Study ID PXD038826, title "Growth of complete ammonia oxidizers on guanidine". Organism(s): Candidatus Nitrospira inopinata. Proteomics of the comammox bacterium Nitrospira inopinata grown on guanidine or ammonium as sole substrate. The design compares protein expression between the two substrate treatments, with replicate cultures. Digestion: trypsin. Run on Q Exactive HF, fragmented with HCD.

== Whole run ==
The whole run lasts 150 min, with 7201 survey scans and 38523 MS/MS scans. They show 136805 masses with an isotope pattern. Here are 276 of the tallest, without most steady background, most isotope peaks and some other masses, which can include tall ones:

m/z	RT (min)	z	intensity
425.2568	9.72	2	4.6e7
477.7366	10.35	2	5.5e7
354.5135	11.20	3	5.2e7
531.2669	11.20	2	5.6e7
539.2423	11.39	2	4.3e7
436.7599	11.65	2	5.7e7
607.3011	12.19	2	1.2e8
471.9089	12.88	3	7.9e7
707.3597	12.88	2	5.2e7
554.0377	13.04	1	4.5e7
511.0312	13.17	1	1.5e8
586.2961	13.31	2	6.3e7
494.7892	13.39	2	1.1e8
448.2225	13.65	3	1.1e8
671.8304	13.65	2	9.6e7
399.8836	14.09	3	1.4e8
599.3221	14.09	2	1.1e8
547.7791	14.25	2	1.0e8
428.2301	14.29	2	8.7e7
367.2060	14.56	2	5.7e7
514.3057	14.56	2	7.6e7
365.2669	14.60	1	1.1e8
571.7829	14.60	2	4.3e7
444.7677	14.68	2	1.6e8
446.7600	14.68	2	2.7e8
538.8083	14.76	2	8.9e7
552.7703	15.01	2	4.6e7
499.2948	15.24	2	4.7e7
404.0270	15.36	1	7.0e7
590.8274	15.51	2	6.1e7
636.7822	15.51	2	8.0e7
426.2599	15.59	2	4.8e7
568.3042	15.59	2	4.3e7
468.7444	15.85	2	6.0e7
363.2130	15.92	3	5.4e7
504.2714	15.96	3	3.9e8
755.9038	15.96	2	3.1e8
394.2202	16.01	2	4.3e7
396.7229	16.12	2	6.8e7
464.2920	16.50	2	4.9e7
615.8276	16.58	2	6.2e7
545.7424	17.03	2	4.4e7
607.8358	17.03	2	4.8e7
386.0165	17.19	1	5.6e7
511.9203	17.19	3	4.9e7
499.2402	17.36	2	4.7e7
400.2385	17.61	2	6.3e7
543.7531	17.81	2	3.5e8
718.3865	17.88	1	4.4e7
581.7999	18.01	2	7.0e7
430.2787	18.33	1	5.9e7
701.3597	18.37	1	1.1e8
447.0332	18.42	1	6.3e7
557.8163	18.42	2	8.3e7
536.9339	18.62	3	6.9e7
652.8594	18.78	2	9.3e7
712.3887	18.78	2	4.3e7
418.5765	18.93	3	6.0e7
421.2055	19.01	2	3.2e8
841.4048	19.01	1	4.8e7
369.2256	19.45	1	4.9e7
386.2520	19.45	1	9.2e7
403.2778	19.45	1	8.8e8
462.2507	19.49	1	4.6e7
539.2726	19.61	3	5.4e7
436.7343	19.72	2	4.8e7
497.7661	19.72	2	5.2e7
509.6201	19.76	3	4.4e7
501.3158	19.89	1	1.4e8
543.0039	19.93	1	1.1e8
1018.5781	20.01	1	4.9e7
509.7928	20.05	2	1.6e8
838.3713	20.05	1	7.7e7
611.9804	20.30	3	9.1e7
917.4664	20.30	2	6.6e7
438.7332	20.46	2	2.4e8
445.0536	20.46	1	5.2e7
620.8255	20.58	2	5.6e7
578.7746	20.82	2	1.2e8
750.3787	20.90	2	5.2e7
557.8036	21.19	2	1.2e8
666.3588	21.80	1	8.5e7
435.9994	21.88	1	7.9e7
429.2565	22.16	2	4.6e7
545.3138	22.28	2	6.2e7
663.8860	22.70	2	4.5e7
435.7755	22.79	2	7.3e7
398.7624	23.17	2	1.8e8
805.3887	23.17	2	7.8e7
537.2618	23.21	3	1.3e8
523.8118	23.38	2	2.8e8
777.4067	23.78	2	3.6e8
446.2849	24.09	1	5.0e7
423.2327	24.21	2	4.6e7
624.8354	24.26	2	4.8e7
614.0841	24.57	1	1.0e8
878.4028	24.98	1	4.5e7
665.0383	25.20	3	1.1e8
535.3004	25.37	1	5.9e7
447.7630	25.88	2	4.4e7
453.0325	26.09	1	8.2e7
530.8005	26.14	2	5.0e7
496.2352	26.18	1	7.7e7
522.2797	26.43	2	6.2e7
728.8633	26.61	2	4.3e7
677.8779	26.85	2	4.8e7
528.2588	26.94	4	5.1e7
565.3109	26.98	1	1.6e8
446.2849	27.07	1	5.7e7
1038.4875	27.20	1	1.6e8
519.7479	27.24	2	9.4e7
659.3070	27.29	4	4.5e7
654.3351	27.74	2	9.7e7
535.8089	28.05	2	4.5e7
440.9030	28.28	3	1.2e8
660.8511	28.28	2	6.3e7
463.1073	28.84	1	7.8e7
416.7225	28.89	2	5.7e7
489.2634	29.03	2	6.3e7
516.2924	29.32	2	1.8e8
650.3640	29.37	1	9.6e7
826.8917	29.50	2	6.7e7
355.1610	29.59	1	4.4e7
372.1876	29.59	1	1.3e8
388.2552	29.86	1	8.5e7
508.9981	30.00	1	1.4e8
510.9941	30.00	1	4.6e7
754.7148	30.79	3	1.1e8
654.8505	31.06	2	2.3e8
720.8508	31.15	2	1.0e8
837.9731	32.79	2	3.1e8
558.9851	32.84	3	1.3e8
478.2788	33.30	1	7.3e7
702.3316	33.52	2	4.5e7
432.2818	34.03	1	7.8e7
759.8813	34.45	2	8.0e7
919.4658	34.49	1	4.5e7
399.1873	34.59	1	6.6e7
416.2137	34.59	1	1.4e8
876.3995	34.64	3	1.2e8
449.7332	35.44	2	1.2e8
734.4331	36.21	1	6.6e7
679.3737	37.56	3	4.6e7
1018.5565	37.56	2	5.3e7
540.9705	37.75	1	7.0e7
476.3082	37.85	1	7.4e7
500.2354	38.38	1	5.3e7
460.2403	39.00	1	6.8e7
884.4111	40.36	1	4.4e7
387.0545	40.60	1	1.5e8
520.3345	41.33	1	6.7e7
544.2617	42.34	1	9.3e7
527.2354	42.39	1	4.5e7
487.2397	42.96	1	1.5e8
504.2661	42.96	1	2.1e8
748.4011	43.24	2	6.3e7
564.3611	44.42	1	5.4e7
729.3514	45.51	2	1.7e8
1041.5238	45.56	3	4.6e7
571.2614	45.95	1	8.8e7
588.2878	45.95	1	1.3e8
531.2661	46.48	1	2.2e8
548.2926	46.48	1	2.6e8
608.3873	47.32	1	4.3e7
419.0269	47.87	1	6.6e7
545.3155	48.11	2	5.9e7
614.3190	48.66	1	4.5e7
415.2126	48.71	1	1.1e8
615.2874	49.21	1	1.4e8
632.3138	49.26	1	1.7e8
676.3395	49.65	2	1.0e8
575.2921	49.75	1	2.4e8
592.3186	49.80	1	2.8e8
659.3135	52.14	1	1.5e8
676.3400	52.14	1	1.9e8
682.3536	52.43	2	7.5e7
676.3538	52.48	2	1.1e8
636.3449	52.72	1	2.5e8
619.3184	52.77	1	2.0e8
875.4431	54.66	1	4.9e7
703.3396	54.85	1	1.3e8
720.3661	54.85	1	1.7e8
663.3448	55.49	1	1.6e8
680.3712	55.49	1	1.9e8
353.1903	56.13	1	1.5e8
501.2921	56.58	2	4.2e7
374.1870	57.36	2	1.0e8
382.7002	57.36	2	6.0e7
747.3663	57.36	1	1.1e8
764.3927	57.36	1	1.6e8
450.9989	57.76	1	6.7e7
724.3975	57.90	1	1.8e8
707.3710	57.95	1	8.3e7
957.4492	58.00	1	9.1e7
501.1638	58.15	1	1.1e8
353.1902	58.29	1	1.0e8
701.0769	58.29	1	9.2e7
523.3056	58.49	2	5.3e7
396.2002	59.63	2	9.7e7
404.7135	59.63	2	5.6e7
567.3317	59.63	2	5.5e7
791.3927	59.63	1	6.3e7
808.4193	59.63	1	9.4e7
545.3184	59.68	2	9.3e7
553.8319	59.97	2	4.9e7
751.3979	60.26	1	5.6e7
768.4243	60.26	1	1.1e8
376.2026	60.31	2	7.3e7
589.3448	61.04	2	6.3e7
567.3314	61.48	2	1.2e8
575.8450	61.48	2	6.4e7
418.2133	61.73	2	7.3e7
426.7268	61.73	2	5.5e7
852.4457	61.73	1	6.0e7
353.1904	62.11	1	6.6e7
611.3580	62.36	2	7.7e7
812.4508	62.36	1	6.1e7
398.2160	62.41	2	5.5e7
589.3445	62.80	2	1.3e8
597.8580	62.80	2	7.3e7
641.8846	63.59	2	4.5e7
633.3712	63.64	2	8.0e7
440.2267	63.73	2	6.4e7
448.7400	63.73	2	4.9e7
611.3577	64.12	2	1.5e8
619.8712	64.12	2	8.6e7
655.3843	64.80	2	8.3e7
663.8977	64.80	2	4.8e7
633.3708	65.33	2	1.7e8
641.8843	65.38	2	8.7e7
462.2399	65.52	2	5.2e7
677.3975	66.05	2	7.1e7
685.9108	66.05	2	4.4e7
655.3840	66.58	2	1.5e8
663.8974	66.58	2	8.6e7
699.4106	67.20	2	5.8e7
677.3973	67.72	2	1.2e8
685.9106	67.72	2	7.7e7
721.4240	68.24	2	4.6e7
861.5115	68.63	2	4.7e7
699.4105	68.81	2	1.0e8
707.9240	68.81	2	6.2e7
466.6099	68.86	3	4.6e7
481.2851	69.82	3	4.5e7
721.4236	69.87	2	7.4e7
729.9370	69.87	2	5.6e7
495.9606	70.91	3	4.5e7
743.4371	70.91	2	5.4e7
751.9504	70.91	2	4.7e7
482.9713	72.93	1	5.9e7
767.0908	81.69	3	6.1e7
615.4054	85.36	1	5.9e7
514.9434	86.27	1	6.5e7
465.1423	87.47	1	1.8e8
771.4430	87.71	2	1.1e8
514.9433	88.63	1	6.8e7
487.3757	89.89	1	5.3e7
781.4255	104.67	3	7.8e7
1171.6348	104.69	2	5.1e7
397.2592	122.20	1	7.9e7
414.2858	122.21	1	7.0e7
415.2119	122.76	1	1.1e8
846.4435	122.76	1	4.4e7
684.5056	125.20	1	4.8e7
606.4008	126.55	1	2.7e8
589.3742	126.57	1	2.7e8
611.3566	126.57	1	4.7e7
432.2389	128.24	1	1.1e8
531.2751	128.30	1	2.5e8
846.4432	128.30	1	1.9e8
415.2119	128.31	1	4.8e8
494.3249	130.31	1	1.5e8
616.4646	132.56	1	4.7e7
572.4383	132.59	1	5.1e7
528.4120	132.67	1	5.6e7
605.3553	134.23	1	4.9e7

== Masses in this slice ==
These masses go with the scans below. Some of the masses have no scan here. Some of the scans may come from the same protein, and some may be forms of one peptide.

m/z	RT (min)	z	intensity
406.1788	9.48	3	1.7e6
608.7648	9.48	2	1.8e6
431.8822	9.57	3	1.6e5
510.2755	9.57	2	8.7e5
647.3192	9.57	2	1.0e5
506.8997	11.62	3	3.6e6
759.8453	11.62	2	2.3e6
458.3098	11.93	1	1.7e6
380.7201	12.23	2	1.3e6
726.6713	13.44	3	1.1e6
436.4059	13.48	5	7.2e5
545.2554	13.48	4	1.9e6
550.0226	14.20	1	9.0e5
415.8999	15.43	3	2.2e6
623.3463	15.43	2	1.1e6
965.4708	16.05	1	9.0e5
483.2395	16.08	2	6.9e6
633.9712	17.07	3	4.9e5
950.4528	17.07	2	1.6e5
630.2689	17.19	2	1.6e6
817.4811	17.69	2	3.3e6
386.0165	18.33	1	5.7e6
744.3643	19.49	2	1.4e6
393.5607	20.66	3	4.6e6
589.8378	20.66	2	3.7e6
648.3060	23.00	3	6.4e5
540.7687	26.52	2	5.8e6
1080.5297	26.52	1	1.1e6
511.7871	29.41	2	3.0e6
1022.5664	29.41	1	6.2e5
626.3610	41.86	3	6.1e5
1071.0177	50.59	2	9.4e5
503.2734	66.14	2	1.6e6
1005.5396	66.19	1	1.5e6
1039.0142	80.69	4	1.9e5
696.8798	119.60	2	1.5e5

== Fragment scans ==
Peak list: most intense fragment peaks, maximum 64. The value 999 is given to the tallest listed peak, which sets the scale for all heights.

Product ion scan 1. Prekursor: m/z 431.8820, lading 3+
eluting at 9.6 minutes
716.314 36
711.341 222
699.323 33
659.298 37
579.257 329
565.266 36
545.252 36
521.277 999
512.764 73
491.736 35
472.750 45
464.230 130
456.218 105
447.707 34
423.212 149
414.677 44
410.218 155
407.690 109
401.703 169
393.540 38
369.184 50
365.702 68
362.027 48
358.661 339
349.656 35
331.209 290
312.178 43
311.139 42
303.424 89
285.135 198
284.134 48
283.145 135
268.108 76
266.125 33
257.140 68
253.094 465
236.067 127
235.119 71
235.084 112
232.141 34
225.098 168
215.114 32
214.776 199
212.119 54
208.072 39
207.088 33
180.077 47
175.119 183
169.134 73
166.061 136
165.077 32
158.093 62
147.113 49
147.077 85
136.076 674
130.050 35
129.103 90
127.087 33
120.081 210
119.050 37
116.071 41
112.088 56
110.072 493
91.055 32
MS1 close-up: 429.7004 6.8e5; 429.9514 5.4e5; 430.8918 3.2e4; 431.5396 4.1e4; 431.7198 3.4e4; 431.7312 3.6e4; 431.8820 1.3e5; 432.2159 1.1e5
Assigned peaks:
y(1): 175.119
y(2): 232.141
y(3): 331.209
y(7) 2+: 365.702
y(8) 2+: 423.212
y(9) 2+: 472.750
y(10) 2+: 521.277
y(11) 3+: 393.540
b(2): 253.094
y(1)-NH3: 158.093
y(2)-NH3: 215.114
y(10)-NH3 2+: 512.764
b(2)-H2O: 235.084
a(2): 225.098
int HP: 235.119
immonium H: 110.072
immonium R-NH3: 112.088
Peptide candidates:
1) DHPVDRAGDVGR (0.95)
Protein: Uncharacterized protein (NITINOP_1004, A0A0S4KUG9, Candidatus Nitrospira)

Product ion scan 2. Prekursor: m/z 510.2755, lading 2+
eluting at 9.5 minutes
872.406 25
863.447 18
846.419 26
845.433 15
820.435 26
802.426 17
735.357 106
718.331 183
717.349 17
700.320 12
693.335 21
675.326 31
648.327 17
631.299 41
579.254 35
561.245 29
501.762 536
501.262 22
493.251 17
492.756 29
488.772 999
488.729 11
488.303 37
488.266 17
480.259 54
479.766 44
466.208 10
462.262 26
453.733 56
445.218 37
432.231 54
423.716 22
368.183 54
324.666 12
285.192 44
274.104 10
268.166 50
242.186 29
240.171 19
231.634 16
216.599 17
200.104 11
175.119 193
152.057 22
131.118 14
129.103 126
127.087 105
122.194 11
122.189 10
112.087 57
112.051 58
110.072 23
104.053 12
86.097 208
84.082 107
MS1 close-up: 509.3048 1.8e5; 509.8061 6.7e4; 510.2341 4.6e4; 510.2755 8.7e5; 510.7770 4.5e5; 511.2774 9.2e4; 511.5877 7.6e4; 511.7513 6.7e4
Assigned peaks:
y(1): 175.119
y(3): 462.262
y(5): 648.327
y(5) 2+: 324.666
y(6): 735.357
y(6) 2+: 368.183
y(7): 863.447
y(7) 2+: 432.231
b(2): 285.192
b(7): 845.433
y(5)-NH3: 631.299
y(6)-H2O: 717.349
y(6)-NH3: 718.331
y(7)-NH3: 846.419
y(7)-NH3 2+: 423.716
b(2)-NH3: 268.166
a(1): 129.103
precursor-NH3 2+: 501.762
int SGE: 274.104
immonium K-NH3: 84.082
immonium L/I: 86.097
immonium M: 104.053
immonium R-NH3: 112.087
Peptide candidates:
1) [Carbamyl]-LKSGEMRR (0.75)
2) LK[Carbamyl]SGEMRR (0.10)
Positional isomers that this scan does not fully resolve.
Protein: Large ribosomal subunit protein uL2 (rplB, A0A0S4KQJ1, Candidatus Nitrospira)

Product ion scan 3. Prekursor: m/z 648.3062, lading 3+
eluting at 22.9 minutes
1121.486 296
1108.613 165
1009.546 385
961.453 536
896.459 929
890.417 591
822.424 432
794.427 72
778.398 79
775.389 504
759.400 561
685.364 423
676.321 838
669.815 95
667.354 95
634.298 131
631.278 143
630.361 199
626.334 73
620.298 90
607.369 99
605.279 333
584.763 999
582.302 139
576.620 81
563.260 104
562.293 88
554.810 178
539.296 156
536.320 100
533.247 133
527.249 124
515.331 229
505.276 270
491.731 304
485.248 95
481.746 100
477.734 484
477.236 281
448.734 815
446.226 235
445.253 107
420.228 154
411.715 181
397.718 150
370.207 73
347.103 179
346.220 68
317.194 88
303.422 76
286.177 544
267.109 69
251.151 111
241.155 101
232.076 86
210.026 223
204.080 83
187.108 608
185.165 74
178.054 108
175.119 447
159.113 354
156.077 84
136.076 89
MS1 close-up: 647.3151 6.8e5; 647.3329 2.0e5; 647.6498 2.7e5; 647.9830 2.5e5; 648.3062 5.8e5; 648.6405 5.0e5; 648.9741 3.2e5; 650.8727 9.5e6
Assigned peaks:
y(1): 175.119
y(3): 317.194
y(4): 445.253
y(5): 605.279
y(6): 676.321
y(7): 775.389
y(8): 890.417
y(9): 961.453
y(10): 1121.486
y(15) 3+: 576.620
b(4): 485.248
b(6): 685.364
b(7): 822.424
b(7) 2+: 411.715
b(8) 2+: 491.731
b(9) 2+: 527.249
b(10) 2+: 584.763
b(11) 2+: 634.298
b(12) 2+: 669.815
b(6)-H2O: 667.354
a(7): 794.427
int C[Carbamidomethyl]A-CO: 204.080
int C[Carbamidomethyl]A: 232.076
int C[Carbamidomethyl]AD: 347.103
Peptide candidates:
1) [Carbamyl]-GDLRVTHC[Carbamidomethyl]ADVAC[Carbamidomethyl]QAAR (0.85)
Protein: Uncharacterized protein (NITINOP_1004, A0A0S4KUG9, Candidatus Nitrospira)

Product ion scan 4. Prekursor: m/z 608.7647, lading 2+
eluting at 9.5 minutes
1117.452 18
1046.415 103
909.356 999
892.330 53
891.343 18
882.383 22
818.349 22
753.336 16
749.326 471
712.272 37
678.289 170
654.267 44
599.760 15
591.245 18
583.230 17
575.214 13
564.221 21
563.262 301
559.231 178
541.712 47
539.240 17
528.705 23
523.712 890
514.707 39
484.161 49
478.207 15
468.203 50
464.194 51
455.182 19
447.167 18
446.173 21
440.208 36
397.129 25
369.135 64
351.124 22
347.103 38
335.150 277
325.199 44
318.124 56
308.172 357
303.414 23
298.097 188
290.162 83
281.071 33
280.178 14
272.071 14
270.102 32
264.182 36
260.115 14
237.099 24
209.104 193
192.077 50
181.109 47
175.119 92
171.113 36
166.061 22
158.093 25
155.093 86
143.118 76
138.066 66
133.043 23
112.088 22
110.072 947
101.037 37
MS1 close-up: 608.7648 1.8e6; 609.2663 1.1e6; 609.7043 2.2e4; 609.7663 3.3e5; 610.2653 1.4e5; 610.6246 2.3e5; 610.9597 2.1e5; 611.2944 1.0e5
Assigned peaks:
y(1): 175.119
y(2): 335.150
y(3): 464.194
y(4): 563.262
y(5): 678.289
y(6): 749.326
y(7): 909.356
y(7) 2+: 455.182
y(8): 1046.415
y(8) 2+: 523.712
y(9): 1117.452
y(9) 2+: 559.231
b(2): 171.113
b(3): 308.172
b(4): 468.203
b(5): 539.240
b(6): 654.267
b(7): 753.336
b(8): 882.383
y(1)-NH3: 158.093
y(2)-NH3: 318.124
y(3)-NH3: 447.167
y(7)-H2O: 891.343
y(7)-NH3: 892.330
y(8)-H2O 2+: 514.707
b(3)-H2O: 290.162
a(2): 143.118
a(3): 280.178
a(4): 440.208
precursor-H2O 2+: 599.760
int AH-CO: 181.109
int AH: 209.104
int HC[Carbamidomethyl]-CO: 270.102
int HC[Carbamidomethyl]: 298.097
int C[Carbamidomethyl]AD: 347.103
int AHC[Carbamidomethyl]: 369.135
int C[Carbamidomethyl]ADV: 446.173
int HC[Carbamidomethyl]AD: 484.161
immonium H: 110.072
immonium R-NH3: 112.088
immonium C(cam): 133.043
Peptide candidates:
1) VAHC[Carbamidomethyl]ADVEC[Carbamidomethyl]R (0.99)
Protein: Uncharacterized protein (NITINOP_1004, A0A0S4KUG9, Candidatus Nitrospira)

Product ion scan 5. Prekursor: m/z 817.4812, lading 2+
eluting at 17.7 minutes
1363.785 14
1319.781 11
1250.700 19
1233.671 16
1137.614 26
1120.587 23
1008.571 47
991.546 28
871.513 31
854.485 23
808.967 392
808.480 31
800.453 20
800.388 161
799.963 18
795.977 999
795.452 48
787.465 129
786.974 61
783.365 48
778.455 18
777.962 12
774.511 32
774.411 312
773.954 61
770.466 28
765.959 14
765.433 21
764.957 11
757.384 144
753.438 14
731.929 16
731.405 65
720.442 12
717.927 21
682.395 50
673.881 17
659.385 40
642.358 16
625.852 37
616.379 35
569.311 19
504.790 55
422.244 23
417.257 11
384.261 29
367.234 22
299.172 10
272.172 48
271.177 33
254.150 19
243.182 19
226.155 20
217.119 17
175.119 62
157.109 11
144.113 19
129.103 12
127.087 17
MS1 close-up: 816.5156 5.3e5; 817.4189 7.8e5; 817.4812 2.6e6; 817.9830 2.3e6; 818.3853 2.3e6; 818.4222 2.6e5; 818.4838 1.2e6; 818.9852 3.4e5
Assigned peaks:
y(1): 175.119
y(2): 272.172
y(7): 770.466
y(8): 871.513
y(9): 1008.571
y(9) 2+: 504.790
y(10): 1137.614
y(10) 2+: 569.311
y(11): 1250.700
y(11) 2+: 625.852
y(12): 1363.785
y(12) 2+: 682.395
y(13) 2+: 731.929
b(2): 271.177
b(3): 384.261
y(1)-H2O: 157.109
y(7)-NH3: 753.438
y(8)-NH3: 854.485
y(9)-NH3: 991.546
y(10)-NH3: 1120.587
y(11)-NH3: 1233.671
y(12)-NH3 2+: 673.881
b(2)-NH3: 254.150
b(3)-NH3: 367.234
a(1): 144.113
a(2): 243.182
precursor-H2O 2+: 808.480
precursor-NH3 2+: 808.967
Peptide candidates:
1) [Carbamyl]-KVIIEHTGATLRPR (0.45)
2) K[Carbamyl]VIIEHTGATLRPR (0.40)
Positional isomers that this scan does not fully resolve.
Protein: DNA-directed RNA polymerase subunit beta' (rpoC, A0A0S4KU45, Candidatus Nitrospira)

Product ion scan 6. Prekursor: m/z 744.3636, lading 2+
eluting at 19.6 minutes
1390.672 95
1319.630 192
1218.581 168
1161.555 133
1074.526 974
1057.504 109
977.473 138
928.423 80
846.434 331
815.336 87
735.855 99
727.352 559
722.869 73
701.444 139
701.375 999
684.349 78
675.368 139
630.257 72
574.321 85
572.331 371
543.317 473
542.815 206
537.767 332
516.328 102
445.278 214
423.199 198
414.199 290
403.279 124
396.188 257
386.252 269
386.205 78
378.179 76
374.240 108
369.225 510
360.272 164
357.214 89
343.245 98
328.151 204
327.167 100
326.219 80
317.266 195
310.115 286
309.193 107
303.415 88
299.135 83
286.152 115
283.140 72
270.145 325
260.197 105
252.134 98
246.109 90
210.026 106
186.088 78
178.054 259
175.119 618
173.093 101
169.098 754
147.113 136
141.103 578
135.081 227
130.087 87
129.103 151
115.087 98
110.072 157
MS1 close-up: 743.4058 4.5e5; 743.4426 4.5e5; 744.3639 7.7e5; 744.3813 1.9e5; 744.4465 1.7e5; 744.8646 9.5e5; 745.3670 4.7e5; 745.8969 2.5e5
Assigned peaks: nothing assigned
Peptide candidates: none found

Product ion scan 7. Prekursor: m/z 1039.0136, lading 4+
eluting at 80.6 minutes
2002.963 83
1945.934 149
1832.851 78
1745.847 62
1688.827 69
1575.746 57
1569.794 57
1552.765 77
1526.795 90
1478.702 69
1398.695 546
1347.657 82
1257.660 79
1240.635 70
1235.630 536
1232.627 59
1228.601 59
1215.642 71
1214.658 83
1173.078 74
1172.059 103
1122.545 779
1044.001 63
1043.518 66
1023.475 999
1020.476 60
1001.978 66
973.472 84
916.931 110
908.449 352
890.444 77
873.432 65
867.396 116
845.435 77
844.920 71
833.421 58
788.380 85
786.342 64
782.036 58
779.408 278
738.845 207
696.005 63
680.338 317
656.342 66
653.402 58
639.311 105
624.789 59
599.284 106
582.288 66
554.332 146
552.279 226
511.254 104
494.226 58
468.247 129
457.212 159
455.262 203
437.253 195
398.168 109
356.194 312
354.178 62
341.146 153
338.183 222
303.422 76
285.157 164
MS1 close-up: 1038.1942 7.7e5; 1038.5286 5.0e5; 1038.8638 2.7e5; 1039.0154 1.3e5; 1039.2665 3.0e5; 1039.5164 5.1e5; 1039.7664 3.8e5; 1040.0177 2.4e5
Assigned peaks: nothing assigned
Peptide candidates: no reliable match

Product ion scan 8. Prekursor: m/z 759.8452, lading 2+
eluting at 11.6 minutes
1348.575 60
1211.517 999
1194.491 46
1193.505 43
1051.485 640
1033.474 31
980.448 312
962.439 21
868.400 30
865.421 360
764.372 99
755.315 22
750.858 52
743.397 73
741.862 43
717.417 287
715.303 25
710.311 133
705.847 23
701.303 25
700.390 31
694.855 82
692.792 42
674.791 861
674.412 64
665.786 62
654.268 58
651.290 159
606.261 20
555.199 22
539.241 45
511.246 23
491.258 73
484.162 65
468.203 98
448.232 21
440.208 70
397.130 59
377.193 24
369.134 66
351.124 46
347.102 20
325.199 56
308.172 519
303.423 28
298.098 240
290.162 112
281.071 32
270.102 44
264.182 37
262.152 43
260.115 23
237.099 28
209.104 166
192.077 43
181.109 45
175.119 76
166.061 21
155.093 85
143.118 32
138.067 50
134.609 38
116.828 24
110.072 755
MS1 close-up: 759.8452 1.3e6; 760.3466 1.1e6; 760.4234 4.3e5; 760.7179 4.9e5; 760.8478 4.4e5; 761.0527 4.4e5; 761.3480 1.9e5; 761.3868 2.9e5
Assigned peaks:
y(1): 175.119
y(2): 262.152
y(4): 491.258
y(5): 651.290
y(6): 764.372
y(7): 865.421
y(8): 980.448
y(9): 1051.485
y(10): 1211.517
y(10) 2+: 606.261
y(11): 1348.575
y(11) 2+: 674.791
y(12) 2+: 710.311
b(3): 308.172
b(4): 468.203
b(5): 539.241
b(6): 654.268
b(7): 755.315
b(8): 868.400
y(8)-H2O: 962.439
y(9)-H2O: 1033.474
y(10)-H2O: 1193.505
y(10)-NH3: 1194.491
y(11)-H2O 2+: 665.786
y(12)-H2O 2+: 701.303
b(3)-H2O: 290.162
a(2): 143.118
a(4): 440.208
a(5): 511.246
int AH-CO: 181.109
int AH: 209.104
int HC[Carbamidomethyl]-CO: 270.102
int HC[Carbamidomethyl]: 298.098
int C[Carbamidomethyl]AD: 347.102
int AHC[Carbamidomethyl]: 369.134
int HC[Carbamidomethyl]AD: 484.162
immonium H: 110.072
Peptide candidates:
1) VAHC[Carbamidomethyl]ADTLC[Carbamidomethyl]TQSR (0.99)
Protein: Uncharacterized protein (NITINOP_1004, A0A0S4KUG9, Candidatus Nitrospira)

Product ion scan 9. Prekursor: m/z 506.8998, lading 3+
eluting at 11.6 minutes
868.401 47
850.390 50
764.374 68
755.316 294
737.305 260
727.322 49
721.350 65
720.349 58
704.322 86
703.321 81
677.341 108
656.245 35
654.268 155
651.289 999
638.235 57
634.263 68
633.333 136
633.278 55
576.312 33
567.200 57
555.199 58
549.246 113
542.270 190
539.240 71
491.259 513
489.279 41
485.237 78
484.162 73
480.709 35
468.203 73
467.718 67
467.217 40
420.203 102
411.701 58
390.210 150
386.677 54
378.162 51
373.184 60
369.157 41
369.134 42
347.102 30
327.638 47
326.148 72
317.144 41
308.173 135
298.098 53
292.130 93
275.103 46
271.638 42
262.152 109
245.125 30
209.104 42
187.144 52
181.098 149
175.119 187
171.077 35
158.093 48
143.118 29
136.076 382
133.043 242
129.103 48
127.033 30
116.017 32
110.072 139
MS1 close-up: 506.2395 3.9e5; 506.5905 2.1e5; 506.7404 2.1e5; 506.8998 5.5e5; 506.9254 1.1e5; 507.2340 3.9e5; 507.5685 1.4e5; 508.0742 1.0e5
Same neutral mass as scan 8, at another charge and at about the same time. The peaks in common include that scan's b(6), b(7), b(8), y(1), y(2), y(4), y(5) and y(6).
Assigned peaks:
y(1): 175.119
y(2): 262.152
y(3): 390.210
y(4): 491.259
y(5): 651.289
y(5) 2+: 326.148
y(6): 764.374
b(3): 308.173
b(4): 468.203
b(5): 539.240
b(6): 654.268
b(6) 2+: 327.638
b(7): 755.316
b(7) 2+: 378.162
b(8): 868.401
y(1)-NH3: 158.093
y(2)-NH3: 245.125
y(3)-NH3: 373.184
y(5)-H2O: 633.278
y(5)-NH3: 634.263
y(5)-H2O 2+: 317.144
b(7)-H2O: 737.305
b(7)-H2O 2+: 369.157
b(8)-H2O: 850.390
a(2): 143.118
a(7): 727.322
int AH: 209.104
int HC[Carbamidomethyl]: 298.098
int C[Carbamidomethyl]AD: 347.102
int AHC[Carbamidomethyl]: 369.134
int HC[Carbamidomethyl]AD: 484.162
immonium H: 110.072
immonium C(cam): 133.043
Peptide candidates:
1) VAHC[Carbamidomethyl]ADTLC[Carbamidomethyl]TQSR (0.99)
Protein: Uncharacterized protein (NITINOP_1004, A0A0S4KUG9, Candidatus Nitrospira)

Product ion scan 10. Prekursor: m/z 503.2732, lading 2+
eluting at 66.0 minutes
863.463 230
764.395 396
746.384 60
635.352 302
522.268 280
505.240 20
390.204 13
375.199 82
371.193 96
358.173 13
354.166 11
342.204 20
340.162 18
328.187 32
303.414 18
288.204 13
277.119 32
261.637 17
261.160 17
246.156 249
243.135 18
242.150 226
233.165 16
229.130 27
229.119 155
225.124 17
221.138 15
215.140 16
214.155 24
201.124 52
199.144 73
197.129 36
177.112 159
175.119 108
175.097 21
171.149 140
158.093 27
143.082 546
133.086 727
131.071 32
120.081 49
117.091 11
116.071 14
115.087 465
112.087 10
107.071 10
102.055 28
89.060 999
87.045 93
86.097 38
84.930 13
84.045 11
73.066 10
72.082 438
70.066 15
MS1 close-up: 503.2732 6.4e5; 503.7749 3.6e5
Assigned peaks:
y(1): 175.119
y(2): 246.156
y(3): 375.199
y(4): 522.268
y(4) 2+: 261.637
y(5): 635.352
y(6): 764.395
y(7): 863.463
b(1): 143.082
b(2): 242.150
b(3): 371.193
y(1)-NH3: 158.093
y(2)-NH3: 229.130
y(3)-NH3: 358.173
y(4)-NH3: 505.240
y(6)-H2O: 746.384
a(1): 115.087
a(2): 214.155
int VE-CO: 201.124
int EL-CO: 215.140
int EL-H2O: 225.124
int VE: 229.119
int LF-CO: 233.165
int EL: 243.135
int LF: 261.160
int FE: 277.119
int VEL: 342.204
int ELF: 390.204
immonium V: 72.082
immonium E-H2O: 84.045
immonium L/I: 86.097
immonium E: 102.055
immonium R-NH3: 112.087
immonium F: 120.081
Peptide candidates:
1) [Carbamyl]-VVELFEAR (0.85)
Protein: DNA-directed RNA polymerase subunit beta' (rpoC, A0A0S4KU45, Candidatus Nitrospira)

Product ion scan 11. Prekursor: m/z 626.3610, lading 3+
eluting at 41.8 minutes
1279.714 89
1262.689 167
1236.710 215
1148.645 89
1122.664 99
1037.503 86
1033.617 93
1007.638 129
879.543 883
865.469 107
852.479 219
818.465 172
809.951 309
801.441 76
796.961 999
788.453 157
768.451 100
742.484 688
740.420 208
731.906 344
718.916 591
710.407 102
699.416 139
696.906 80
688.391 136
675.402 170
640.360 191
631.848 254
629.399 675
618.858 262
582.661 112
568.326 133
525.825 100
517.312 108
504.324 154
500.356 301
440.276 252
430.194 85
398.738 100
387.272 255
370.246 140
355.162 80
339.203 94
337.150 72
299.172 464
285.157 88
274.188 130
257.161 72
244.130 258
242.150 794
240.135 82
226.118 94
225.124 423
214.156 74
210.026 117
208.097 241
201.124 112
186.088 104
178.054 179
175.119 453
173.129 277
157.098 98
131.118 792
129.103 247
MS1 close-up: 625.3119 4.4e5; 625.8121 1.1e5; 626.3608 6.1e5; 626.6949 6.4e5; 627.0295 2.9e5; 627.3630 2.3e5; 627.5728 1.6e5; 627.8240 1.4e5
Assigned peaks: nothing assigned
Peptide candidates: no reliable match

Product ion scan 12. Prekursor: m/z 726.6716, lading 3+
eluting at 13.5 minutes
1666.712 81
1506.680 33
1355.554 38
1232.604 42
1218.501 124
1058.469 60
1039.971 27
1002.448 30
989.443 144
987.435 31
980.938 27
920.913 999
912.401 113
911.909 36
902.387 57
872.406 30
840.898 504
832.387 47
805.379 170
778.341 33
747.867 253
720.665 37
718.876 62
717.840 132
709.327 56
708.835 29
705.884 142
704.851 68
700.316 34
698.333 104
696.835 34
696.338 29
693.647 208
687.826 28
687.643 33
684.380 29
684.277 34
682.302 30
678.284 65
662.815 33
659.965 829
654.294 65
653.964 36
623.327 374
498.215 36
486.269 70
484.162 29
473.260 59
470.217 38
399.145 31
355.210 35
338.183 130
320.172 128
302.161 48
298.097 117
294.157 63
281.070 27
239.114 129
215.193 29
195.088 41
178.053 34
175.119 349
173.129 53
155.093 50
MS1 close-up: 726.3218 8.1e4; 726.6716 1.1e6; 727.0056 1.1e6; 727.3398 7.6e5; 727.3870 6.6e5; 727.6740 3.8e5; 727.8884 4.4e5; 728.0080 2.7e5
Assigned peaks:
y(1): 175.119
y(4): 486.269
y(5): 623.327
y(11) 2+: 662.815
y(12) 2+: 698.333
y(13) 2+: 747.867
y(14) 2+: 805.379
y(15) 2+: 840.898
y(16) 2+: 920.913
y(17) 2+: 989.443
y(17) 3+: 659.965
y(18) 2+: 1039.971
y(18) 3+: 693.647
b(3): 338.183
b(4): 498.215
b(6): 684.277
b(14) 2+: 778.341
b(18) 2+: 1002.448
y(11)-NH3 2+: 654.294
y(15)-NH3 2+: 832.387
y(16)-H2O 2+: 911.909
y(16)-NH3 2+: 912.401
y(17)-NH3 2+: 980.938
b(3)-H2O: 320.172
a(2): 173.129
a(4): 470.217
precursor-H2O 3+: 720.665
int TH: 239.114
int HC[Carbamidomethyl]: 298.097
int THC[Carbamidomethyl]: 399.145
int HC[Carbamidomethyl]AD: 484.162
Peptide candidates:
1) VTHC[Carbamidomethyl]ADVAC[Carbamidomethyl]QAARDHPVDR (0.99)
Protein: Uncharacterized protein (NITINOP_1004, A0A0S4KUG9, Candidatus Nitrospira)

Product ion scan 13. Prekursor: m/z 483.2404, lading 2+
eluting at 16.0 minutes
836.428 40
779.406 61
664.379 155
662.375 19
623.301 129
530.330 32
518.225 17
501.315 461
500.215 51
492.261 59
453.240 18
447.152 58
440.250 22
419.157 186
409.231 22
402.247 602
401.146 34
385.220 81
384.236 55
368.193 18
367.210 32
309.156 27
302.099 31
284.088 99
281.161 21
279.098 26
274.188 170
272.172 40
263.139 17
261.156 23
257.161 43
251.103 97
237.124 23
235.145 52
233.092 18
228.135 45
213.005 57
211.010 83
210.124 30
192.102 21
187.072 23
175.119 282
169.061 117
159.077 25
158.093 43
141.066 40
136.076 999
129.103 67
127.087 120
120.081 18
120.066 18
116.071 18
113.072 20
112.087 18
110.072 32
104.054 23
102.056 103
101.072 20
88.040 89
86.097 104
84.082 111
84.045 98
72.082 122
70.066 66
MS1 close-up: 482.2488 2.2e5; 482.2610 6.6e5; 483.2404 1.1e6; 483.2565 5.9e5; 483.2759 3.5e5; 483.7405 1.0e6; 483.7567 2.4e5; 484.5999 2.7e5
Assigned peaks:
y(1): 175.119
y(2): 274.188
y(3): 402.247
y(4): 501.315
y(5): 664.379
y(6): 779.406
y(7): 836.428
b(2): 187.072
b(3): 302.099
y(1)-NH3: 158.093
y(2)-NH3: 257.161
y(3)-H2O: 384.236
y(3)-NH3: 385.220
b(2)-H2O: 169.061
b(3)-H2O: 284.088
b(4)-H2O: 447.152
a(1): 102.056
a(2): 159.077
int VQ: 228.135
int YV-CO: 235.145
int DY-CO: 251.103
int YV: 263.139
int DY: 279.098
immonium V: 72.082
immonium E-H2O: 84.045
immonium D: 88.040
immonium Q: 101.072
immonium R-NH3: 112.087
immonium Y: 136.076
Peptide candidates:
1) EGDYVQVR (0.99)
Protein: Large ribosomal subunit protein uL2 (rplB, A0A0S4KQJ1, Candidatus Nitrospira)

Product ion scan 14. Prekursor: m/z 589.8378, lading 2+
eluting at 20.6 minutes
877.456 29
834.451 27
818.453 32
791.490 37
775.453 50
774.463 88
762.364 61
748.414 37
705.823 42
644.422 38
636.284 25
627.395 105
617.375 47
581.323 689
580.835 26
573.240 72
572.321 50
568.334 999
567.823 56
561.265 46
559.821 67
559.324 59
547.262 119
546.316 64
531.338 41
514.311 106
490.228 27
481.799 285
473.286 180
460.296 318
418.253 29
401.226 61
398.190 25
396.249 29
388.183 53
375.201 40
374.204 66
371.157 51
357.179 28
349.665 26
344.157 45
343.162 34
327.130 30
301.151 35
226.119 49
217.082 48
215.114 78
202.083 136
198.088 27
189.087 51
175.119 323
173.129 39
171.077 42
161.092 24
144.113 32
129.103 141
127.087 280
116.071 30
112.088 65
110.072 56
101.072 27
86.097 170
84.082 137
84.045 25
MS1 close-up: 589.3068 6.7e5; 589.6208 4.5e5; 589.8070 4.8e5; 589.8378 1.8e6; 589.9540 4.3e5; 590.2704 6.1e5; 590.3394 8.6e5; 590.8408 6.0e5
Assigned peaks:
y(1): 175.119
y(3): 418.253
y(4): 531.338
y(5): 644.422
y(6): 791.490
y(6) 2+: 396.249
y(7) 2+: 481.799
b(2): 217.082
b(3): 388.183
y(3)-NH3: 401.226
y(4)-NH3: 514.311
y(5)-NH3: 627.395
y(6)-NH3: 774.463
y(7)-NH3 2+: 473.286
b(3)-NH3: 371.157
a(2): 189.087
precursor-H2O 2+: 580.835
precursor-NH3 2+: 581.323
immonium L/I: 86.097
immonium R-NH3: 112.088
Peptide candidates:
1) TDK[Carbamyl]FIISRR (0.75)
2) [Carbamyl]-TDKFIISRR (0.15)
Positional isomers that this scan does not fully resolve.
Protein: Large ribosomal subunit protein uL2 (rplB, A0A0S4KQJ1, Candidatus Nitrospira)

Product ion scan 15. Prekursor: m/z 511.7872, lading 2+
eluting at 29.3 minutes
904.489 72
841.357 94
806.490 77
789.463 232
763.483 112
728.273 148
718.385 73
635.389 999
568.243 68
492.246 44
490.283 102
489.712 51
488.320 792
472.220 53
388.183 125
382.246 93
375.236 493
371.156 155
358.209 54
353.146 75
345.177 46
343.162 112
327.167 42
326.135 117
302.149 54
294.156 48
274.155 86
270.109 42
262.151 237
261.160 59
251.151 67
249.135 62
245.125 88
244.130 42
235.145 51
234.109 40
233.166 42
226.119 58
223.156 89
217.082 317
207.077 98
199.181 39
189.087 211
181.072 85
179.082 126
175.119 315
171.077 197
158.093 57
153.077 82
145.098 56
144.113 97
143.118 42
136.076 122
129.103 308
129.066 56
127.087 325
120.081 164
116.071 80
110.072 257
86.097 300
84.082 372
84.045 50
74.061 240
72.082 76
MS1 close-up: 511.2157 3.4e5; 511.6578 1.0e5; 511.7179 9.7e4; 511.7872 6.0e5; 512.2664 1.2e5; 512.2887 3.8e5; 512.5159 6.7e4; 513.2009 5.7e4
Assigned peaks:
y(1): 175.119
y(2): 262.151
y(3): 375.236
y(4): 488.320
y(5): 635.389
y(6): 806.490
b(2): 217.082
b(3): 388.183
y(1)-NH3: 158.093
y(2)-NH3: 245.125
y(3)-NH3: 358.209
y(6)-NH3: 789.463
y(7)-NH3: 904.489
b(3)-NH3: 371.156
a(1): 74.061
a(2): 189.087
int FI-CO: 233.166
int FI: 261.160
immonium L/I: 86.097
immonium F: 120.081
Peptide candidates:
1) TDK[Carbamyl]FIISR (0.85)
2) [Carbamyl]-TDKFIISR (0.05)
Positional isomers that this scan does not fully resolve.
Protein: Large ribosomal subunit protein uL2 (rplB, A0A0S4KQJ1, Candidatus Nitrospira)

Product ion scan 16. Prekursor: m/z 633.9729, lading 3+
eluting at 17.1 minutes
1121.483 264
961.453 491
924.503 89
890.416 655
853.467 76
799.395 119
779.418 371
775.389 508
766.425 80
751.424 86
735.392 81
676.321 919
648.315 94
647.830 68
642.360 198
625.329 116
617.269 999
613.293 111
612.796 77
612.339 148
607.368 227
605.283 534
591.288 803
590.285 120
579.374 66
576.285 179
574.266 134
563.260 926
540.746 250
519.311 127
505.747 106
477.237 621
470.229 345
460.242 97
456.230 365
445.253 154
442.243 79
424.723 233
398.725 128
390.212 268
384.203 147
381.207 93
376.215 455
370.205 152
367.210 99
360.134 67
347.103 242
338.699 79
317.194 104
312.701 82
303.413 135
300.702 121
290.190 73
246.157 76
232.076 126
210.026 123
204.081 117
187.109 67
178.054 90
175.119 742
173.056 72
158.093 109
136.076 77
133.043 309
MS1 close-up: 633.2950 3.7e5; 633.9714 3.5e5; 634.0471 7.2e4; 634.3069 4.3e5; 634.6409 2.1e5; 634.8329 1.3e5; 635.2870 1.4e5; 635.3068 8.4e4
Against scan 3, this peptide measures about 43.00 Da lighter. The peaks in common include that scan's y(3), y(4), y(5), y(6), y(7), y(8), y(9) and y(10). Moved by the same mass, divided by the ion's charge: scan 3's b(4) to 442.243, b(6) to 642.360, b(7) to 779.418, b(7) 2+ to 390.212, b(8) 2+ to 470.229.
Assigned peaks:
y(1): 175.119
y(2): 246.157
y(3): 317.194
y(4): 445.253
y(5): 605.283
y(6): 676.321
y(7): 775.389
y(8): 890.416
y(9): 961.453
y(10): 1121.483
b(2): 173.056
b(4): 442.243
b(6): 642.360
b(7): 779.418
b(7) 2+: 390.212
b(8) 2+: 470.229
b(9) 2+: 505.747
b(10) 2+: 563.260
b(11) 2+: 612.796
b(12) 2+: 648.315
y(1)-NH3: 158.093
b(6)-NH3: 625.329
b(7)-H2O 2+: 381.207
a(7): 751.424
int C[Carbamidomethyl]A-CO: 204.081
int C[Carbamidomethyl]A: 232.076
int C[Carbamidomethyl]AD: 347.103
int AC[Carbamidomethyl]Q: 360.134
immonium C(cam): 133.043
b(11) 2+ M+1: 613.293
Peptide candidates:
1) GDLRVTHC[Carbamidomethyl]ADVAC[Carbamidomethyl]QAAR (0.99)
Protein: Uncharacterized protein (NITINOP_1004, A0A0S4KUG9, Candidatus Nitrospira)

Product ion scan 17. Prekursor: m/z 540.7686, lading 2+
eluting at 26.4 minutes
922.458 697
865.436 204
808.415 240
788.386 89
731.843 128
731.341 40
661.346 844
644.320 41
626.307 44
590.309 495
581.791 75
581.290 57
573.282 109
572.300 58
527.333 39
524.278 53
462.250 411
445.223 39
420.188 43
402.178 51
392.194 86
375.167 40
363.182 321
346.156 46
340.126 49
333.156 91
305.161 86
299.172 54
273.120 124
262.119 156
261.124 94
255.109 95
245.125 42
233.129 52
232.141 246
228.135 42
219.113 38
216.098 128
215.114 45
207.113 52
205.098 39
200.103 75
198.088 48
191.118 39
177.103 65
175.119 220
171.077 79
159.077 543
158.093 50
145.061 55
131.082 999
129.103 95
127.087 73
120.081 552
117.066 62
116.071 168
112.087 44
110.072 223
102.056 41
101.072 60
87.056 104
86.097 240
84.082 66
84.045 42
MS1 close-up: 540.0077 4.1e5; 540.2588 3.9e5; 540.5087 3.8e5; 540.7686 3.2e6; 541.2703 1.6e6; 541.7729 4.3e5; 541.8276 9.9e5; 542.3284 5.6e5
Assigned peaks:
y(1): 175.119
y(2): 232.141
y(3): 363.182
y(4): 462.250
y(5): 590.309
y(6): 661.346
y(7): 808.415
y(8): 865.436
y(9): 922.458
b(2): 159.077
b(3): 216.098
b(4): 273.120
b(5): 420.188
y(1)-NH3: 158.093
y(2)-NH3: 215.114
y(3)-NH3: 346.156
y(4)-NH3: 445.223
y(5)-NH3: 573.282
y(6)-NH3: 644.320
b(3)-H2O: 198.088
b(4)-H2O: 255.109
b(5)-H2O: 402.178
a(2): 131.082
a(4): 245.125
a(5): 392.194
int GF-CO: 177.103
int FA-CO: 191.118
int AQ: 200.103
int GF: 205.098
int FA: 219.113
int QV: 228.135
int GGF: 262.119
int AQV: 299.172
int AGGF: 333.156
immonium Q-NH3: 84.045
immonium Q: 101.072
immonium R-NH3: 112.087
immonium F: 120.081
Peptide candidates:
1) SAGGFAQVMGR (0.99)
Protein: Large ribosomal subunit protein uL2 (rplB, A0A0S4KQJ1, Candidatus Nitrospira)

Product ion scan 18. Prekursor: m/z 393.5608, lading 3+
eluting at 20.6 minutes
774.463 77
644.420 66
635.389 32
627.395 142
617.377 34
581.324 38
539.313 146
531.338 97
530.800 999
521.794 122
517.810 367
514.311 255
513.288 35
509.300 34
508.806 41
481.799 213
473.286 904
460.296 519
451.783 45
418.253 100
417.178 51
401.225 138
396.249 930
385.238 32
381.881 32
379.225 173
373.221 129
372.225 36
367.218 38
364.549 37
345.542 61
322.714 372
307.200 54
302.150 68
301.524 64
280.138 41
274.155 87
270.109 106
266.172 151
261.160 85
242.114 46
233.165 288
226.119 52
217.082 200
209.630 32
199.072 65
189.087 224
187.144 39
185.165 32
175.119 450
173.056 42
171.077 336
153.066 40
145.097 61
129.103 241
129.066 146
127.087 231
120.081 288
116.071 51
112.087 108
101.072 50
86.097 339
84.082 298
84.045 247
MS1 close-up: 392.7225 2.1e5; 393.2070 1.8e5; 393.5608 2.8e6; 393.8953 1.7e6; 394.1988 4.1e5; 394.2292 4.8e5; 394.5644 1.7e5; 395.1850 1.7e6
Compared with scan 15, the neutral mass is about 156.10 Da heavier. Shared peaks include that scan's b(2) and y(1). Moved by the same mass: scan 15's y(2) to 418.253 (y(3) here), y(3) to 531.338 (y(4) here), y(4) to 644.420 (y(5) here).
Assigned peaks:
y(1): 175.119
y(3): 418.253
y(3) 2+: 209.630
y(4): 531.338
y(4) 2+: 266.172
y(5): 644.420
y(5) 2+: 322.714
y(6) 2+: 396.249
y(7) 2+: 481.799
y(8) 2+: 539.313
b(2): 217.082
y(3)-NH3: 401.225
y(4)-NH3: 514.311
y(5)-NH3: 627.395
y(6)-NH3: 774.463
y(7)-NH3 2+: 473.286
y(8)-NH3 2+: 530.800
b(2)-H2O: 199.072
a(2): 189.087
int FI-CO: 233.165
int FI: 261.160
immonium L/I: 86.097
immonium R-NH3: 112.087
immonium F: 120.081
Peptide candidates:
1) TDK[Carbamyl]FIISRR (0.90)
Protein: Large ribosomal subunit protein uL2 (rplB, A0A0S4KQJ1, Candidatus Nitrospira)

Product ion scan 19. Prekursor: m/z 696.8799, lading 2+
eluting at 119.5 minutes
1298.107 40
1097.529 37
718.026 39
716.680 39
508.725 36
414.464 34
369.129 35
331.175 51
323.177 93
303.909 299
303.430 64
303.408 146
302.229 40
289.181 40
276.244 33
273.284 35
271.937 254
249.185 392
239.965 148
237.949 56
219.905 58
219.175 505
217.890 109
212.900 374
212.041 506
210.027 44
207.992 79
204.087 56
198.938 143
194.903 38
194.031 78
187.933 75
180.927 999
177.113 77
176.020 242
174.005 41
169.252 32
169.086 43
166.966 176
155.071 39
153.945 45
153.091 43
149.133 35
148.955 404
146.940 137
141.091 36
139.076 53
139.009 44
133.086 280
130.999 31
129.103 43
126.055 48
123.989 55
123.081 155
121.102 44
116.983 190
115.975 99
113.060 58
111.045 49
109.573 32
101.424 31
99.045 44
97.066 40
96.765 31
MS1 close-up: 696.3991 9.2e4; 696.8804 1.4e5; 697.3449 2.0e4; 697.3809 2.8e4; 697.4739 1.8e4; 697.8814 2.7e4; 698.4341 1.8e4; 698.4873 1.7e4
Assigned peaks: nothing assigned
Peptide candidates: no confident match

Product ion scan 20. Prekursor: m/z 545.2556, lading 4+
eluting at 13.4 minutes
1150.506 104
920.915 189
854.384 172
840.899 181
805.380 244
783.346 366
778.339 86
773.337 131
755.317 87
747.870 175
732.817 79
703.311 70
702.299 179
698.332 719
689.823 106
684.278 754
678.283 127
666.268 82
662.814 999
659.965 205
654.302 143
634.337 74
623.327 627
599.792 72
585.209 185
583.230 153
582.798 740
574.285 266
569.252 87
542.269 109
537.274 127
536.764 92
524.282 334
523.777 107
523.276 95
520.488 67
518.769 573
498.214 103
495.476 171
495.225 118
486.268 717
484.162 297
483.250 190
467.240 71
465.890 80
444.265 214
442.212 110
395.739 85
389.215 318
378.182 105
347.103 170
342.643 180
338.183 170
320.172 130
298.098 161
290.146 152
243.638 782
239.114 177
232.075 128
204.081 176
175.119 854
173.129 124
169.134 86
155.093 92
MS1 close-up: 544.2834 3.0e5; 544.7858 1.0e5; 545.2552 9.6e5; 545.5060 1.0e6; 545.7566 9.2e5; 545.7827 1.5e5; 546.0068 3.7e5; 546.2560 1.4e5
The same neutral mass as scan 12, at another charge and at about the same time. Recurring here: that scan's y(5), y(11) 2+, y(12) 2+, y(13) 2+, y(14) 2+, y(15) 2+, y(16) 2+ and y(17) 3+.
Assigned peaks:
y(1): 175.119
y(2): 290.146
y(3): 389.215
y(4): 486.268
y(4) 2+: 243.638
y(5): 623.327
y(8) 2+: 483.250
y(9) 2+: 518.769
y(10) 2+: 582.798
y(11) 2+: 662.814
y(11) 3+: 442.212
y(12) 2+: 698.332
y(12) 3+: 465.890
y(13) 2+: 747.870
y(14) 2+: 805.380
y(15) 2+: 840.899
y(16) 2+: 920.915
y(17) 3+: 659.965
y(17) 4+: 495.225
y(18) 4+: 520.488
b(3): 338.183
b(4): 498.214
b(5): 569.252
b(6): 684.278
b(6) 2+: 342.643
b(7): 783.346
b(8): 854.384
b(14) 2+: 778.339
y(10)-NH3 2+: 574.285
y(11)-NH3 2+: 654.302
y(12)-NH3 2+: 689.823
b(3)-H2O: 320.172
b(6)-H2O: 666.268
a(2): 173.129
int C[Carbamidomethyl]A-CO: 204.081
int C[Carbamidomethyl]A: 232.075
int TH: 239.114
int HC[Carbamidomethyl]: 298.098
int C[Carbamidomethyl]AD: 347.103
int HC[Carbamidomethyl]AD: 484.162
y(17) 4+ M+1: 495.476
Peptide candidates:
1) VTHC[Carbamidomethyl]ADVAC[Carbamidomethyl]QAARDHPVDR (0.99)
Protein: Uncharacterized protein (NITINOP_1004, A0A0S4KUG9, Candidatus Nitrospira)

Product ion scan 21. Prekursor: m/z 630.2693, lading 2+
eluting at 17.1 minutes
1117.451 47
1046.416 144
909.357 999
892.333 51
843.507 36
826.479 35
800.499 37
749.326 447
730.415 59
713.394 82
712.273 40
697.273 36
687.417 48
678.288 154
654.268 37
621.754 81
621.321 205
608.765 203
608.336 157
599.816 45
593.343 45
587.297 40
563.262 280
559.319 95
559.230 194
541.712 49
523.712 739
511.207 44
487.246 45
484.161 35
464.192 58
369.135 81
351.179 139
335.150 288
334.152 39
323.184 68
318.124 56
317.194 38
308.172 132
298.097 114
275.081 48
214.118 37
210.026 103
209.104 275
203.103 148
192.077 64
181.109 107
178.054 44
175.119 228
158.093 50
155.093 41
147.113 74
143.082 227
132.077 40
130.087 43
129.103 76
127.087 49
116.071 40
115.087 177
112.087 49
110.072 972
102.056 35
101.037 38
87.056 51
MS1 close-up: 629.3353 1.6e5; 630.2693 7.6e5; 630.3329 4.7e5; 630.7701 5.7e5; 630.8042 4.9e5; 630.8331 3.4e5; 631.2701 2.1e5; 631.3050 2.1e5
Compared with scan 4, this peptide measures about 43.01 Da heavier. The peaks in common include that scan's y(4), y(5), y(6), y(7), y(8), y(8) 2+, y(9) and y(9) 2+. Shifted by that mass: that scan's b(2) to 214.118, b(3) to 351.179, b(4) to 511.207, b(6) to 697.273.
Assigned peaks:
y(1): 175.119
y(2): 335.150
y(3): 464.192
y(4): 563.262
y(5): 678.288
y(6): 749.326
y(7): 909.357
y(8): 1046.416
y(8) 2+: 523.712
y(9): 1117.451
y(9) 2+: 559.230
b(1): 143.082
b(2): 214.118
b(3): 351.179
b(4): 511.207
b(6): 697.273
y(1)-NH3: 158.093
y(2)-NH3: 318.124
y(7)-NH3: 892.333
a(1): 115.087
a(3): 323.184
precursor-NH3 2+: 621.754
int AH-CO: 181.109
int AH: 209.104
int HC[Carbamidomethyl]: 298.097
int AHC[Carbamidomethyl]: 369.135
int HC[Carbamidomethyl]AD: 484.161
immonium E: 102.056
immonium H: 110.072
immonium R-NH3: 112.087
Peptide candidates:
1) [Carbamyl]-VAHC[Carbamidomethyl]ADVEC[Carbamidomethyl]R (0.90)
Protein: Uncharacterized protein (NITINOP_1004, A0A0S4KUG9, Candidatus Nitrospira)

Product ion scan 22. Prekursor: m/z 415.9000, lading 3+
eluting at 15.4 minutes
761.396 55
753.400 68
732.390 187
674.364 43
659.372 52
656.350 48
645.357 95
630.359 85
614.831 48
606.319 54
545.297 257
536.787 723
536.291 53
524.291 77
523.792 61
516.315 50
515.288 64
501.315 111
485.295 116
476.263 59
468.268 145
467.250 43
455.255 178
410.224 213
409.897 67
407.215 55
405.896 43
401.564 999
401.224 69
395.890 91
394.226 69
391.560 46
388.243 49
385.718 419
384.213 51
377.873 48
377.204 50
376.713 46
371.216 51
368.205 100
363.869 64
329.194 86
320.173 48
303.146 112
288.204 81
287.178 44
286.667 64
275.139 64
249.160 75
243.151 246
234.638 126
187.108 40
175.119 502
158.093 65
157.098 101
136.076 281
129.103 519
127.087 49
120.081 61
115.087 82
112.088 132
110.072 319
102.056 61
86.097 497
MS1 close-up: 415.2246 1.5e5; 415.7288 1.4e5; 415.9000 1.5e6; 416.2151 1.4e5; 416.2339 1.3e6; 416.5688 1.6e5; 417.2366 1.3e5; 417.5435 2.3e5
Assigned peaks:
y(1): 175.119
y(3): 388.243
y(4): 485.295
y(4) 2+: 243.151
y(5) 2+: 286.667
y(7) 2+: 385.718
y(9) 2+: 545.297
y(9) 3+: 363.869
b(1): 157.098
b(3): 476.263
b(5): 674.364
b(6): 761.396
b(9) 2+: 536.291
y(1)-NH3: 158.093
y(3)-NH3: 371.216
y(4)-NH3: 468.268
y(4)-NH3 2+: 234.638
y(7)-NH3: 753.400
y(7)-H2O 2+: 376.713
y(7)-NH3 2+: 377.204
y(8)-NH3 2+: 455.255
y(9)-NH3 2+: 536.787
b(5)-H2O: 656.350
a(1): 129.103
precursor-H2O 3+: 409.897
precursor-NH3 3+: 410.224
int YR: 320.173
immonium L/I: 86.097
immonium R-NH3: 112.088
immonium Y: 136.076
Peptide candidates:
1) [Carbamyl]-LYRPTSPGRR (0.85)
Protein: Large ribosomal subunit protein uL2 (rplB, A0A0S4KQJ1, Candidatus Nitrospira)

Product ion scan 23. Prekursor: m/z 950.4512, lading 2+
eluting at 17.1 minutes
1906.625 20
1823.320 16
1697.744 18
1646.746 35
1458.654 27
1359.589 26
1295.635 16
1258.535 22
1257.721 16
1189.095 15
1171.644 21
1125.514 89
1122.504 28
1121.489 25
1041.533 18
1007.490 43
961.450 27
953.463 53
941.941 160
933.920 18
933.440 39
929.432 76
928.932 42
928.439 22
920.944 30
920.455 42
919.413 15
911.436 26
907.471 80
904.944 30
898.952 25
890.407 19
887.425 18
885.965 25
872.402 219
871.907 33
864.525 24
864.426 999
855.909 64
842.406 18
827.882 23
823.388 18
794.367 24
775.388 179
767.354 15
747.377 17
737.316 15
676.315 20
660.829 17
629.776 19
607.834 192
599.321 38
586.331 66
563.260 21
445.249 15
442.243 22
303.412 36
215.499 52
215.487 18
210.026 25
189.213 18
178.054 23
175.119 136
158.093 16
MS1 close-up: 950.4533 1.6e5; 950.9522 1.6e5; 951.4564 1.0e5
The same neutral mass as scan 16, in a different charge state and at about the same time. Shared peaks include that scan's b(10) 2+, y(1), y(4), y(6), y(7), y(8), y(9) and y(10).
Assigned peaks:
y(1): 175.119
y(4): 445.249
y(6): 676.315
y(7): 775.388
y(8): 890.407
y(9): 961.450
y(10): 1121.489
y(11): 1258.535
y(11) 2+: 629.776
y(12): 1359.589
y(13): 1458.654
y(15) 2+: 864.426
b(4): 442.243
b(10): 1125.514
b(10) 2+: 563.260
b(12): 1295.635
b(15) 2+: 827.882
y(1)-NH3: 158.093
y(8)-H2O: 872.402
y(15)-NH3 2+: 855.909
precursor-NH3 2+: 941.941
Peptide candidates:
1) GDLRVTHC[Carbamidomethyl]ADVAC[Carbamidomethyl]QAAR (0.99)
Protein: Uncharacterized protein (NITINOP_1004, A0A0S4KUG9, Candidatus Nitrospira)

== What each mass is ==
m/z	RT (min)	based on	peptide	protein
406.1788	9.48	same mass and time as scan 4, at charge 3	VAHC[Carbamidomethyl]ADVEC[Carbamidomethyl]R	Uncharacterized protein (A0A0S4KUG9)
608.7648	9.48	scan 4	VAHC[Carbamidomethyl]ADVEC[Carbamidomethyl]R	Uncharacterized protein (A0A0S4KUG9)
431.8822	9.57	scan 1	DHPVDRAGDVGR	Uncharacterized protein (A0A0S4KUG9)
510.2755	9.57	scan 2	[Carbamyl]-LKSGEMRR (site uncertain)	rplB
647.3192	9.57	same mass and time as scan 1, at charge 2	DHPVDRAGDVGR	Uncharacterized protein (A0A0S4KUG9)
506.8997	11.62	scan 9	VAHC[Carbamidomethyl]ADTLC[Carbamidomethyl]TQSR	Uncharacterized protein (A0A0S4KUG9)
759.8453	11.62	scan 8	VAHC[Carbamidomethyl]ADTLC[Carbamidomethyl]TQSR	Uncharacterized protein (A0A0S4KUG9)
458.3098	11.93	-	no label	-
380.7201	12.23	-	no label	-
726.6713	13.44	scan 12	VTHC[Carbamidomethyl]ADVAC[Carbamidomethyl]QAARDHPVDR	Uncharacterized protein (A0A0S4KUG9)
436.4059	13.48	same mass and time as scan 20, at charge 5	VTHC[Carbamidomethyl]ADVAC[Carbamidomethyl]QAARDHPVDR	Uncharacterized protein (A0A0S4KUG9)
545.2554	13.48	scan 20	VTHC[Carbamidomethyl]ADVAC[Carbamidomethyl]QAARDHPVDR	Uncharacterized protein (A0A0S4KUG9)
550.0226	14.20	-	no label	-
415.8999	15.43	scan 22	[Carbamyl]-LYRPTSPGRR	rplB
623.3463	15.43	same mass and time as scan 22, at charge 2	[Carbamyl]-LYRPTSPGRR	rplB
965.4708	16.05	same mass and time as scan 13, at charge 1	EGDYVQVR	rplB
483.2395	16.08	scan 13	EGDYVQVR	rplB
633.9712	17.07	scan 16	GDLRVTHC[Carbamidomethyl]ADVAC[Carbamidomethyl]QAAR	Uncharacterized protein (A0A0S4KUG9)
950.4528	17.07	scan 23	GDLRVTHC[Carbamidomethyl]ADVAC[Carbamidomethyl]QAAR	Uncharacterized protein (A0A0S4KUG9)
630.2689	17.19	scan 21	[Carbamyl]-VAHC[Carbamidomethyl]ADVEC[Carbamidomethyl]R	Uncharacterized protein (A0A0S4KUG9)
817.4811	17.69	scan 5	[Carbamyl]-KVIIEHTGATLRPR (site uncertain)	rpoC
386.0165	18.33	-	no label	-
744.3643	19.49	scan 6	no label	-
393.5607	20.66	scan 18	TDK[Carbamyl]FIISRR	rplB
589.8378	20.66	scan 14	TDK[Carbamyl]FIISRR (site uncertain)	rplB
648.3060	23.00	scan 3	[Carbamyl]-GDLRVTHC[Carbamidomethyl]ADVAC[Carbamidomethyl]QAAR	Uncharacterized protein (A0A0S4KUG9)
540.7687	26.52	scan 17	SAGGFAQVMGR	rplB
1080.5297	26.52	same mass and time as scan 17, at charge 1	SAGGFAQVMGR	rplB
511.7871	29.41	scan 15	TDK[Carbamyl]FIISR (site uncertain)	rplB
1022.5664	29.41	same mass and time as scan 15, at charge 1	TDK[Carbamyl]FIISR (site uncertain)	rplB
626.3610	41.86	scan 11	no label	-
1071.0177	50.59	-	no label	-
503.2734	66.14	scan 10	[Carbamyl]-VVELFEAR	rpoC
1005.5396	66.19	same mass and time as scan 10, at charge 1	[Carbamyl]-VVELFEAR	rpoC
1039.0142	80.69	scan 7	no label	-
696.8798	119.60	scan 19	no label	-

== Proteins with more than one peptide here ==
- Scans 1, 3, 4, 8, 9, 12, 16, 20, 21 and 23: 5 peptides of Uncharacterized protein (NITINOP_1004, A0A0S4KUG9, Candidatus Nitrospira). These scans cover residues 486-498, 582-610 and 636-645 of its 750 residues.
- Scans 2, 13, 14, 15, 17, 18 and 22: 6 peptides of Large ribosomal subunit protein uL2 (rplB, A0A0S4KQJ1, Candidatus Nitrospira). These scans cover residues 5-14, 157-183 and 265-273 of its 280 residues.
- Scans 5 and 10: 2 peptides of DNA-directed RNA polymerase subunit beta' (rpoC, A0A0S4KU45, Candidatus Nitrospira). These scans cover residues 1053-1066 and 1131-1138 of its 1395 residues.